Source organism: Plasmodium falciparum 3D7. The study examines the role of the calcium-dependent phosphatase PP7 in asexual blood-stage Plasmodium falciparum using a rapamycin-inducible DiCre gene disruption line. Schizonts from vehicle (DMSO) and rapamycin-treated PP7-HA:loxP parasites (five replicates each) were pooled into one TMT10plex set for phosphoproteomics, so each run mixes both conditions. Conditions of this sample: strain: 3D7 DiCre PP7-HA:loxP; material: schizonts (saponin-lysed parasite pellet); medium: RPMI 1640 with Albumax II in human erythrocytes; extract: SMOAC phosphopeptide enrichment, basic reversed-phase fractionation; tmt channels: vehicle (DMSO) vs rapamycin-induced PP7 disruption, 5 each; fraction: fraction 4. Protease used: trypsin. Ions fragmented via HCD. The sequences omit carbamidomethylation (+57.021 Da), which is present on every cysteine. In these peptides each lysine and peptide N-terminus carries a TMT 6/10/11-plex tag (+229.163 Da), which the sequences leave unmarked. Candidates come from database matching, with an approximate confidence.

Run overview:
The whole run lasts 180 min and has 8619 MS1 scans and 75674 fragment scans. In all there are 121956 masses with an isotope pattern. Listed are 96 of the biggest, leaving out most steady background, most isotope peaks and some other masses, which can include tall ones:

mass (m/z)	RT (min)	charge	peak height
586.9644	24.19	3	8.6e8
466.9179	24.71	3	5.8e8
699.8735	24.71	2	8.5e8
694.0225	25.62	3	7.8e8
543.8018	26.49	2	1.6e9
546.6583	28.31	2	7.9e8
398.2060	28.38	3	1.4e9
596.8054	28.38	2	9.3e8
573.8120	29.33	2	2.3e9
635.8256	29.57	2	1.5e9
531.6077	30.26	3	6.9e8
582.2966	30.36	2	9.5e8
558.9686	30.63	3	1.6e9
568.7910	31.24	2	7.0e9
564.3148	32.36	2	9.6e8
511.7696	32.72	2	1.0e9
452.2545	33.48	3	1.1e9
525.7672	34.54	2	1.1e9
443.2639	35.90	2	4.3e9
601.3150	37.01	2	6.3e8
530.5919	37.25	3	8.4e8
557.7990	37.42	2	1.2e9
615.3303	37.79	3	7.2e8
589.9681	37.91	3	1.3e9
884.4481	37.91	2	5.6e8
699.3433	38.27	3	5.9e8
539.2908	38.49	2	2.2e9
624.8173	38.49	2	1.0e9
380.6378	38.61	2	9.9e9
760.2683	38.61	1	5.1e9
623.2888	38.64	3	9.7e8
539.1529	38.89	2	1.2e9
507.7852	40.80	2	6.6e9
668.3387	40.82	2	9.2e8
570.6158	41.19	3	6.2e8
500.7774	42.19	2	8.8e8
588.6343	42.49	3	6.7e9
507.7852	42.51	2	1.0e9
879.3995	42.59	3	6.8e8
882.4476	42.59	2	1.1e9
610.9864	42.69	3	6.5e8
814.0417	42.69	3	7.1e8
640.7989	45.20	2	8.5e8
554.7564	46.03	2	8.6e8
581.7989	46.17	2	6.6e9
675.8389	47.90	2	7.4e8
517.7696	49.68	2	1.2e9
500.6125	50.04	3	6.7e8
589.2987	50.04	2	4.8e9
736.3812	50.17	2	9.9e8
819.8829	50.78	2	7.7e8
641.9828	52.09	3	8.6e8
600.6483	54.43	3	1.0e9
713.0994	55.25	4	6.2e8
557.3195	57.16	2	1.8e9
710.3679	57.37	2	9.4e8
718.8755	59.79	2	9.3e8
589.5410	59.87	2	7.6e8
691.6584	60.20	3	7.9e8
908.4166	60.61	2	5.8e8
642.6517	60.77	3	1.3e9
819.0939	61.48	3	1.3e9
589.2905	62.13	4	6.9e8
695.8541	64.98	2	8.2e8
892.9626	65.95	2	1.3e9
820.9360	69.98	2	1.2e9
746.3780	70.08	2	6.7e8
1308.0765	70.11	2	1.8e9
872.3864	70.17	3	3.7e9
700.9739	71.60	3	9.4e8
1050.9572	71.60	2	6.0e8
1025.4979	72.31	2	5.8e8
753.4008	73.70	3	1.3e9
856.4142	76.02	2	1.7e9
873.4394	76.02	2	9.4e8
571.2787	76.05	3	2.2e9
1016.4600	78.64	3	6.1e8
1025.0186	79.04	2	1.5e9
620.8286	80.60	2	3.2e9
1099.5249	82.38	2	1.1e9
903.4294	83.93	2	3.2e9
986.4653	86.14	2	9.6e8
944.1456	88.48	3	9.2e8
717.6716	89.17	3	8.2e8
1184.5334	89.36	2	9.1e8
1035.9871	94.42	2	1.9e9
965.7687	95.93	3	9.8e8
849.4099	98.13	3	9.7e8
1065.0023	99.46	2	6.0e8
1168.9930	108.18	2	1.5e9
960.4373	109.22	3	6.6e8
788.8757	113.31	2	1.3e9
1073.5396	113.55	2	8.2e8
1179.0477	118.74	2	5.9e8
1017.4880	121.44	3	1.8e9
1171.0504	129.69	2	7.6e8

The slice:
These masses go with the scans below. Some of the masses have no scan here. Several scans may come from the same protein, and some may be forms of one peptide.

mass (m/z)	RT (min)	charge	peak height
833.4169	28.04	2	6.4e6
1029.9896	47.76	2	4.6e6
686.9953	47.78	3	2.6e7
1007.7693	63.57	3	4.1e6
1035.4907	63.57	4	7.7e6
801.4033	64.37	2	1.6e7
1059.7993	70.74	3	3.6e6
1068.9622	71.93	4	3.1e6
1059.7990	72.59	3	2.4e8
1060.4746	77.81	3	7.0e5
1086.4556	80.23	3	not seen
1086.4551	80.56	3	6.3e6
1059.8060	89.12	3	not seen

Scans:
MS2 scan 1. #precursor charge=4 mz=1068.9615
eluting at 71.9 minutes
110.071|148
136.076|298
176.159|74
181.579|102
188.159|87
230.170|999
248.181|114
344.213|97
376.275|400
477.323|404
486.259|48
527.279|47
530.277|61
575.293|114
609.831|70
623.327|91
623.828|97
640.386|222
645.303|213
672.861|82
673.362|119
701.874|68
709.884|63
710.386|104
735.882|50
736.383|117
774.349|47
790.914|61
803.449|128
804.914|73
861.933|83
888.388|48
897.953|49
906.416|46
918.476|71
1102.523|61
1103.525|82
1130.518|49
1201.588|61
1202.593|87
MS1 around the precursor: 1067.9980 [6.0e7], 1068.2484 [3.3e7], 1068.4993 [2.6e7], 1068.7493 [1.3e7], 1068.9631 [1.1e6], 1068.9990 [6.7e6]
Best match: NGEDENKVGS(ph)HNAYDNDQNNGYVS(ph)DDYYTK
Probability: 0.85
Alternative assignments: NGEDENKVGSHNAY(ph)DNDQNNGYVS(ph)DDYYTK [0.05]
From: Kelch domain-containing protein, putative (PF3D7_1468100, Q8IKF6)
Identified fragments for the leading candidate:
- 110.071: imm H
- 136.076: imm Y
- 230.170: cleaved tag
- 344.213: b1
- 376.275: y1
- 477.323: y2
- 530.277: b3
- 623.327: b7++
- 623.828: b7++ isotope
- 640.386: y3
- 645.303: b4
- 672.861: b8++
- 673.362: b8++ isotope
- 735.882: b10-H3PO4++
- 774.349: b5
- 803.449: y4
- 888.388: b6
- 918.476: y5
- 1102.523: y7-H3PO4
- 1103.525: y7-H3PO4 isotope
- 1201.588: y8-H3PO4
- 1202.593: y8-H3PO4 isotope

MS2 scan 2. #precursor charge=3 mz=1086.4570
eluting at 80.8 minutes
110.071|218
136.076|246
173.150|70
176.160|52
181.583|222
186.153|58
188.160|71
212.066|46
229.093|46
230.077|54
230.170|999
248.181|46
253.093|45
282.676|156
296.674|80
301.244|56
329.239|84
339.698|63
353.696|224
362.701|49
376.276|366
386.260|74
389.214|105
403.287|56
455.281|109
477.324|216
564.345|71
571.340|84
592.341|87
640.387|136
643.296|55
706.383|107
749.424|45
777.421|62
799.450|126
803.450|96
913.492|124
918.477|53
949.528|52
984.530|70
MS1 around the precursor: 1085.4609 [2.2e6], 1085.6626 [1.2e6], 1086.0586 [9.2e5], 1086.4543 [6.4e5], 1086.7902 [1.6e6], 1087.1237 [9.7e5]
Best match: VGS(ph)HNAYDNDQNNGY(ph)VSDDYYTK
Probability: 0.40
Alternative assignments: VGS(ph)HNAYDNDQNNGYVS(ph)DDYYTK [0.40]; VGS(ph)HNAY(ph)DNDQNNGYVSDDYYTK [0.15]
From: Kelch domain-containing protein, putative (PF3D7_1468100, Q8IKF6)
Identified fragments for the leading candidate:
- 110.071: imm H
- 136.076: imm Y
- 229.093: int NN
- 230.077: int DN
- 230.170: cleaved tag
- 296.674: b4-H3PO4++
- 301.244: a1
- 329.239: b1
- 353.696: b5-H3PO4++
- 376.276: y1
- 386.260: b2
- 389.214: b6-H3PO4++
- 455.281: b3-H3PO4
- 477.324: y2
- 592.341: b4-H3PO4
- 640.387: y3
- 706.383: b5-H3PO4
- 777.421: b6-H3PO4
- 803.450: y4
- 918.477: y5

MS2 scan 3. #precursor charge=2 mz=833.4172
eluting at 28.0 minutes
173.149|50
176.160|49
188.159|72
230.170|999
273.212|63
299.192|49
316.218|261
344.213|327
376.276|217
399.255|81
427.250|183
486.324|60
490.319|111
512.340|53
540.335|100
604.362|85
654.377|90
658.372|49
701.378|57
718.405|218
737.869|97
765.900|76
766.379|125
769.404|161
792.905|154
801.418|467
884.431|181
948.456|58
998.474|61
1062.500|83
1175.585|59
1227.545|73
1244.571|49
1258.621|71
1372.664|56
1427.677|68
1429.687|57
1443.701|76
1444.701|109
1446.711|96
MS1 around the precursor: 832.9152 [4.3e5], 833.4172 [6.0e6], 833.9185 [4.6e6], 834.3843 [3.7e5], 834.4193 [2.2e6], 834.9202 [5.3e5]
Best match: NM(ox)LNDDNNNK
Probability: 0.99
From: Kelch domain-containing protein, putative (PF3D7_1468100, Q8IKF6)
Identified fragments:
- 230.170: cleaved tag
- 316.218: a1
- 344.213: b1
- 376.276: y1
- 427.250: b2-CH4SO
- 490.319: y2
- 540.335: b3-CH4SO
- 604.362: y3
- 654.377: b4-CH4SO
- 701.378: y4-NH3
- 718.405: y4
- 769.404: b5-CH4SO
- 801.418: p-CH4SO++
- 884.431: b6-CH4SO
- 948.456: y6
- 998.474: b7-CH4SO
- 1062.500: y7
- 1175.585: y8
- 1258.621: y9-CH4SO

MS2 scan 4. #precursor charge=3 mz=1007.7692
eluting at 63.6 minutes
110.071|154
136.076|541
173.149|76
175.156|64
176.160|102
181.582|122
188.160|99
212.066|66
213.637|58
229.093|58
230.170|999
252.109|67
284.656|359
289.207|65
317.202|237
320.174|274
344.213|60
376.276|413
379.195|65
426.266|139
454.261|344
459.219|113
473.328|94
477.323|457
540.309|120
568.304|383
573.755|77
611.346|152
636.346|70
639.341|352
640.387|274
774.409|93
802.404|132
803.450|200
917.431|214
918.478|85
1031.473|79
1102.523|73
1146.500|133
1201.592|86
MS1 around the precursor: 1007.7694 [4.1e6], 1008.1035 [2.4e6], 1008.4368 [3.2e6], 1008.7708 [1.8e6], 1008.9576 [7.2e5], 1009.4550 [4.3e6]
Relative to scan 1, this peptide measures about 1251.53 Da lighter. Shared peaks include scan 1's y1, y2, y3, y4 and y5.
Best match: SHNAYDNDQNNGYVS(ph)DDYYTK
Probability: 0.98
From: Kelch domain-containing protein, putative (PF3D7_1468100, Q8IKF6)
Identified fragments:
- 110.071: imm H
- 136.076: imm Y
- 229.093: int NN
- 230.170: cleaved tag
- 252.109: int HN
- 284.656: b3++
- 289.207: a1
- 317.202: b1
- 320.174: b4++
- 376.276: y1
- 426.266: a2
- 454.261: b2
- 459.219: b6++
- 477.323: y2
- 540.309: a3
- 568.304: b3
- 573.755: b8++
- 611.346: a4
- 639.341: b4
- 640.387: y3
- 774.409: a5
- 802.404: b5
- 803.450: y4
- 917.431: b6
- 918.478: y5
- 1031.473: b7
- 1102.523: y7-H3PO4
- 1146.500: b8
- 1201.592: y8-H3PO4

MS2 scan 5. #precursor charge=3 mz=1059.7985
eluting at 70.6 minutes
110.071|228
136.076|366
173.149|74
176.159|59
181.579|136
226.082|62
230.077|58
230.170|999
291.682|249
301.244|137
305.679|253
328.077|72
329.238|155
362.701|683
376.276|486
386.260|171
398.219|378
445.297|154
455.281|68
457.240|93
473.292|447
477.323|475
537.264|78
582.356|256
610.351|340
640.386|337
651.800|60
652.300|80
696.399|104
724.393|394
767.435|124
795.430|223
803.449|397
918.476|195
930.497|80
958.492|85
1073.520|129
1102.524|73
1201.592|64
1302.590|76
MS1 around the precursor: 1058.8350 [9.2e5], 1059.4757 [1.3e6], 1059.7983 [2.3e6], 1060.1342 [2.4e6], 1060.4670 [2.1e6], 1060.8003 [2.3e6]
Against scan 4, the neutral mass is about 156.09 Da heavier. Recurring here: scan 4's y1, y2, y3, y4 and y5. Shifted by that mass, divided by the ion's charge: that scan's b1 to 473.292 (b3 here), b2 to 610.351 (b4 here), b3 to 724.393 (b5 here), b3++ to 362.701 (b5++ here), b4 to 795.430 (b6 here).
Best match: VGSHNAYDNDQNNGYVS(ph)DDYYTK
Probability: 0.98
From: Kelch domain-containing protein, putative (PF3D7_1468100, Q8IKF6)
Identified fragments:
- 110.071: imm H
- 136.076: imm Y
- 230.077: int DN
- 230.170: cleaved tag
- 301.244: a1
- 305.679: b4++
- 329.238: b1
- 362.701: b5++
- 376.276: y1
- 386.260: b2
- 398.219: b6++
- 445.297: a3
- 455.281: b3-H2O
- 473.292: b3
- 477.323: y2
- 537.264: b8++
- 582.356: a4
- 610.351: b4
- 640.386: y3
- 651.800: b10++
- 652.300: b10++ isotope
- 696.399: a5
- 724.393: b5
- 767.435: a6
- 795.430: b6
- 803.449: y4
- 918.476: y5
- 930.497: a7
- 958.492: b7
- 1073.520: b8
- 1102.524: y7-H3PO4
- 1201.592: y8-H3PO4
- 1302.590: b10

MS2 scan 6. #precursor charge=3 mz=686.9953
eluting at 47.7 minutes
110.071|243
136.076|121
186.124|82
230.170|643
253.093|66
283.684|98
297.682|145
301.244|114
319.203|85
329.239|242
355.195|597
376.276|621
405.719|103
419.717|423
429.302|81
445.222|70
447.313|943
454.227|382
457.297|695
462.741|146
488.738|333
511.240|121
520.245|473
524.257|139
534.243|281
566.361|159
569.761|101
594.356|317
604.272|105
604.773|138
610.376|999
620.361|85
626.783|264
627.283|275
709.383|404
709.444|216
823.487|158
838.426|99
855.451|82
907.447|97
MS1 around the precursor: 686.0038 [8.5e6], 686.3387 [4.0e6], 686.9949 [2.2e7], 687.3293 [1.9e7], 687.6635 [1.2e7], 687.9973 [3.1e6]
Best match: VQHDES(ph)CANVYAK
Probability: 0.99
From: Kelch domain-containing protein, putative (PF3D7_1468100, Q8IKF6)
Identified fragments:
- 110.071: imm H
- 136.076: imm Y
- 230.170: cleaved tag
- 253.093: int HD
- 297.682: b3++
- 301.244: a1
- 329.239: b1
- 355.195: b4++
- 376.276: y1
- 419.717: b5++
- 429.302: a2
- 447.313: y2
- 454.227: b6-H3PO4++
- 457.297: b2
- 534.243: b7-H3PO4++
- 566.361: a3
- 569.761: b8-H3PO4++
- 594.356: b3
- 610.376: y3
- 626.783: b9-H3PO4++
- 627.283: b9-H3PO4++ isotope
- 709.383: b4
- 709.444: y4
- 823.487: y5
- 838.426: b5
- 907.447: b6-H3PO4

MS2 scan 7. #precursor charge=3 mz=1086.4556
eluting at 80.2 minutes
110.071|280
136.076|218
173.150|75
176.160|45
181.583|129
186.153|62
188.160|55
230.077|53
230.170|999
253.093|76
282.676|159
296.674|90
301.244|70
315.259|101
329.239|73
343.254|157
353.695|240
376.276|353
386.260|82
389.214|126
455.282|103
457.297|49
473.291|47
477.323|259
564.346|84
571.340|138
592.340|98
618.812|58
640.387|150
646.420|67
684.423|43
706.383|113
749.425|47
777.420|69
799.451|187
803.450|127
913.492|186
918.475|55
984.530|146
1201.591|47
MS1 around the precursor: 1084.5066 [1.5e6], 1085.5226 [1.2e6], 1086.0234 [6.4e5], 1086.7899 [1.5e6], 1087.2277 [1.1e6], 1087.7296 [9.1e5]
Against scan 5, this peptide measures about 79.97 Da heavier. Shared peaks include scan 5's b1, b2, y1, y2, y3, y4 and y5.
Best match: VGS(ph)HNAYDNDQNNGYVS(ph)DDYYTK
Probability: 0.85
Alternative assignments: VGS(ph)HNAYDNDQNNGY(ph)VSDDYYTK [0.10]
From: Kelch domain-containing protein, putative (PF3D7_1468100, Q8IKF6)
Identified fragments for the leading candidate:
- 110.071: imm H
- 136.076: imm Y
- 230.077: int DN
- 230.170: cleaved tag
- 296.674: b4-H3PO4++
- 301.244: a1
- 329.239: b1
- 353.695: b5-H3PO4++
- 376.276: y1
- 386.260: b2
- 389.214: b6-H3PO4++
- 455.282: b3-H3PO4
- 477.323: y2
- 592.340: b4-H3PO4
- 640.387: y3
- 706.383: b5-H3PO4
- 777.420: b6-H3PO4
- 803.450: y4
- 918.475: y5
- 1201.591: y8-H3PO4

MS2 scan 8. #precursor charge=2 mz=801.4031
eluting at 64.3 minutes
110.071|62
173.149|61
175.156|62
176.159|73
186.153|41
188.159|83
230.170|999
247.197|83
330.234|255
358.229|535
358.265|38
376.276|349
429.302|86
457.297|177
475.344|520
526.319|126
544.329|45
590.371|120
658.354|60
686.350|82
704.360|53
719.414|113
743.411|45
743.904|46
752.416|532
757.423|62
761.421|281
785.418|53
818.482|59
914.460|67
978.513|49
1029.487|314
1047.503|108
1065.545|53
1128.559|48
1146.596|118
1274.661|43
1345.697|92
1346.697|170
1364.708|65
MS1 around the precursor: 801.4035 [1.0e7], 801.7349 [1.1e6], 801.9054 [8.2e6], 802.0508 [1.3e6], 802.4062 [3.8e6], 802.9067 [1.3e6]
Best match: QVS(ph)CVEDVK
Probability: 0.99
From: Kelch domain-containing protein, putative (PF3D7_1468100, Q8IKF6)
Identified fragments:
- 230.170: cleaved tag
- 330.234: a1
- 358.229: b1
- 358.265: y1-H2O
- 376.276: y1
- 429.302: a2
- 457.297: b2
- 475.344: y2
- 526.319: b3-H3PO4
- 590.371: y3
- 686.350: b4-H3PO4
- 719.414: y4
- 752.416: p-H3PO4++
- 785.418: b5-H3PO4
- 818.482: y5
- 914.460: b6-H3PO4
- 978.513: y6
- 1029.487: b7-H3PO4
- 1128.559: b8-H3PO4
- 1146.596: y8-H3PO4

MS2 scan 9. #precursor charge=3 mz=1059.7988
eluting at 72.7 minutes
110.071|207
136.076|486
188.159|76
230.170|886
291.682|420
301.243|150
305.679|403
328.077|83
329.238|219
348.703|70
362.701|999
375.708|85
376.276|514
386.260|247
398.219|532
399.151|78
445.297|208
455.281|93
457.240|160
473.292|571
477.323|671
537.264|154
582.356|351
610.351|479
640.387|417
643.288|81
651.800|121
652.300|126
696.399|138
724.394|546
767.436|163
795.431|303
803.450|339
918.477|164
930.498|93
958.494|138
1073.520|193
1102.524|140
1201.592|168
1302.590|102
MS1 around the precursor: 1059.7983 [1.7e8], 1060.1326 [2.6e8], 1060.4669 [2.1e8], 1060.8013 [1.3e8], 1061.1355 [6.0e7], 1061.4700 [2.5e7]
Same precursor as scan 5, but 2 min later. Recurring here: scan 5's b8++, b10, b10++, y1, y2, y3, y4 and y5.
Best match: VGSHNAYDNDQNNGYVS(ph)DDYYTK
Probability: 0.99
From: Kelch domain-containing protein, putative (PF3D7_1468100, Q8IKF6)
Identified fragments:
- 110.071: imm H
- 136.076: imm Y
- 230.170: cleaved tag
- 301.243: a1
- 305.679: b4++
- 329.238: b1
- 362.701: b5++
- 376.276: y1
- 386.260: b2
- 398.219: b6++
- 445.297: a3
- 455.281: b3-H2O
- 473.292: b3
- 477.323: y2
- 537.264: b8++
- 582.356: a4
- 610.351: b4
- 640.387: y3
- 643.288: b10-NH3++
- 651.800: b10++
- 652.300: b10++ isotope
- 696.399: a5
- 724.394: b5
- 767.436: a6
- 795.431: b6
- 803.450: y4
- 918.477: y5
- 930.498: a7
- 958.494: b7
- 1073.520: b8
- 1102.524: y7-H3PO4
- 1201.592: y8-H3PO4
- 1302.590: b10

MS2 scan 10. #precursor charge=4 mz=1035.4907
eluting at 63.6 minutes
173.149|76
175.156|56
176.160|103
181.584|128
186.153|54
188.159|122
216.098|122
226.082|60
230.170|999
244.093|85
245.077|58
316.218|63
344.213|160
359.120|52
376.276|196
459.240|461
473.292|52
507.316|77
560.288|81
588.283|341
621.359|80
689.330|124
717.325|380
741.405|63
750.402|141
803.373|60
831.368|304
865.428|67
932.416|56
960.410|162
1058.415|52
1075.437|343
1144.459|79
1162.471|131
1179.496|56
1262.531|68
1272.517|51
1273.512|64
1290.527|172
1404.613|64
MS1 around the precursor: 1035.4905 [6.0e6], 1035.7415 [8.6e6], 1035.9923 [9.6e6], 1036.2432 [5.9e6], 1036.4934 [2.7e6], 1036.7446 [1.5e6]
Best match: NDEENEDSQLVTNEGS(ph)DKDASTKDENMK
Probability: 0.50
Alternative assignments: NDEENEDSQLVT(ph)NEGSDKDASTKDENMK [0.35]; NDEENEDSQLVTNEGSDKDAS(ph)TKDENMK [0.05]
From: Kelch domain-containing protein, putative (PF3D7_1468100, Q8IKF6)
Identified fragments for the leading candidate:
- 216.098: int SQ
- 226.082: int EN-H2O
- 230.170: cleaved tag
- 244.093: int EN
- 245.077: int DE
- 316.218: a1
- 344.213: b1
- 359.120: int NED
- 376.276: y1
- 459.240: b2
- 473.292: int DK
- 507.316: y2
- 560.288: a3
- 588.283: b3
- 621.359: y3
- 689.330: a4
- 717.325: b4
- 741.405: y9++
- 750.402: y4
- 803.373: a5
- 831.368: b5
- 865.428: y5
- 932.416: a6
- 960.410: b6
- 1058.415: b7-NH3
- 1075.437: b7
- 1144.459: b8-H2O
- 1162.471: b8
- 1262.531: a9
- 1272.517: b9-H2O
- 1273.512: b9-NH3
- 1290.527: b9

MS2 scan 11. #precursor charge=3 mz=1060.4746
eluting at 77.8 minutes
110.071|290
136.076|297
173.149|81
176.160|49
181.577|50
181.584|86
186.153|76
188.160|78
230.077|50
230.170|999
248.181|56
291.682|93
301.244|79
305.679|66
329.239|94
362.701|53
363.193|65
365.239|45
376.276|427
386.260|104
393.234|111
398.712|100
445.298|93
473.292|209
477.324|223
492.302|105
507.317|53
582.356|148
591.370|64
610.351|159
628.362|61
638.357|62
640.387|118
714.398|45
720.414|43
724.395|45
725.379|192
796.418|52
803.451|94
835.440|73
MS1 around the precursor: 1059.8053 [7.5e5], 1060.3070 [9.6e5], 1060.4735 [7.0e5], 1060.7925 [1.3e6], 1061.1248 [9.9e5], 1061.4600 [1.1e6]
Best match: VGSHN(deam)AY(ph)DNDQNNGYVSDDYYTK selected as M+1
Probability: 0.35
Alternative assignments: VGSHNAYDNDQNNGY(ph)VSDDYYTK selected as M+2 [0.15]; VGSHNAY(ph)DNDQNNGYVSDDYYTK selected as M+2 [0.15]; VGSHNAYDNDQNNGYVS(ph)DDYYTK selected as M+2 [0.15]
From: Kelch domain-containing protein, putative (PF3D7_1468100, Q8IKF6)
Identified fragments for the leading candidate:
- 110.071: imm H
- 136.076: imm Y
- 230.077: int DN
- 230.170: cleaved tag
- 301.244: a1
- 305.679: b4++
- 329.239: b1
- 363.193: b5++
- 376.276: y1
- 386.260: b2
- 398.712: b6++
- 445.298: a3
- 473.292: b3
- 477.324: y2
- 582.356: a4
- 610.351: b4
- 640.387: y3
- 725.379: b5
- 796.418: b6
- 803.451: y4

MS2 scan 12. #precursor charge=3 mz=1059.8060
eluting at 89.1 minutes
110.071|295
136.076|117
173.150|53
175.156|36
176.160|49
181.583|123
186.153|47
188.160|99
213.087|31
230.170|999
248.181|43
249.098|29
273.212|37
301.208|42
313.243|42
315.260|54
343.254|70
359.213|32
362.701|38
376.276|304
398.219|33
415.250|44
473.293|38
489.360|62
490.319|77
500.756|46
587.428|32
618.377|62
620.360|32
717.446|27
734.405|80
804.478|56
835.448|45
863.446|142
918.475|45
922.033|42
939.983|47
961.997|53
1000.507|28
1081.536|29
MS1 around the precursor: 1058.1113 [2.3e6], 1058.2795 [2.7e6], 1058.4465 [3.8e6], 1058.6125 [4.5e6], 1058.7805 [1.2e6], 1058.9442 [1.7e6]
Best match: VGSHNAYDNDQNNGYVS(ph)DDYYTK
Probability: 0.20
Alternative assignments: VGSHNAY(ph)DNDQNNGYVSDDYYTK [0.20]; VGSHNAYDNDQNNGY(ph)VSDDYYTK [0.15]; SHMCYDDY(ph)TNNKYDNNNNK [0.15]
From: Kelch domain-containing protein, putative (PF3D7_1468100, Q8IKF6), if the peptide is right
Identified fragments for the leading candidate:
- 110.071: imm H
- 136.076: imm Y
- 230.170: cleaved tag
- 362.701: b5++
- 376.276: y1
- 398.219: b6++
- 473.293: b3
- 918.475: y5

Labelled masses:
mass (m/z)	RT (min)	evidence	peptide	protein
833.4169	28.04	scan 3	NM(ox)LNDDNNNK	Kelch domain-containing protein, putative (Q8IKF6)
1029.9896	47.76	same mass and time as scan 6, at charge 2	VQHDES(ph)CANVYAK	Kelch domain-containing protein, putative (Q8IKF6)
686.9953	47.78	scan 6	VQHDES(ph)CANVYAK	Kelch domain-containing protein, putative (Q8IKF6)
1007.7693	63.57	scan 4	SHNAYDNDQNNGYVS(ph)DDYYTK	Kelch domain-containing protein, putative (Q8IKF6)
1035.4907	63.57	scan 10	NDEENEDSQLVTNEGS(ph)DKDASTKDENMK (site uncertain)	Kelch domain-containing protein, putative (Q8IKF6)
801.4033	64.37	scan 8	QVS(ph)CVEDVK	Kelch domain-containing protein, putative (Q8IKF6)
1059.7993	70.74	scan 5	VGSHNAYDNDQNNGYVS(ph)DDYYTK	Kelch domain-containing protein, putative (Q8IKF6)
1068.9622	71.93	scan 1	NGEDENKVGS(ph)HNAYDNDQNNGYVS(ph)DDYYTK (site uncertain)	Kelch domain-containing protein, putative (Q8IKF6)
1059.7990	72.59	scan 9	VGSHNAYDNDQNNGYVS(ph)DDYYTK	Kelch domain-containing protein, putative (Q8IKF6)
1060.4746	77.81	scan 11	VGSHN(deam)AY(ph)DNDQNNGYVSDDYYTK selected as M+1 (modification uncertain)	Kelch domain-containing protein, putative (Q8IKF6)
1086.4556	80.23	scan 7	VGS(ph)HNAYDNDQNNGYVS(ph)DDYYTK (site uncertain)	Kelch domain-containing protein, putative (Q8IKF6)
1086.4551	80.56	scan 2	VGS(ph)HNAYDNDQNNGY(ph)VSDDYYTK (site uncertain)	Kelch domain-containing protein, putative (Q8IKF6)
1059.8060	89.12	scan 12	VGSHNAYDNDQNNGYVS(ph)DDYYTK (only a guess)	Kelch domain-containing protein, putative (Q8IKF6), if the peptide is right

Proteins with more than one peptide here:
- Scans 1, 2, 3, 4, 5, 6, 7, 8, 9, 10 and 11: 7 peptides of Kelch domain-containing protein, putative (PF3D7_1468100, Q8IKF6). These scans cover residues 1452-1481, 1651-1669 and 1692-1732 of its 2558 residues. Scan 12 may belong here too.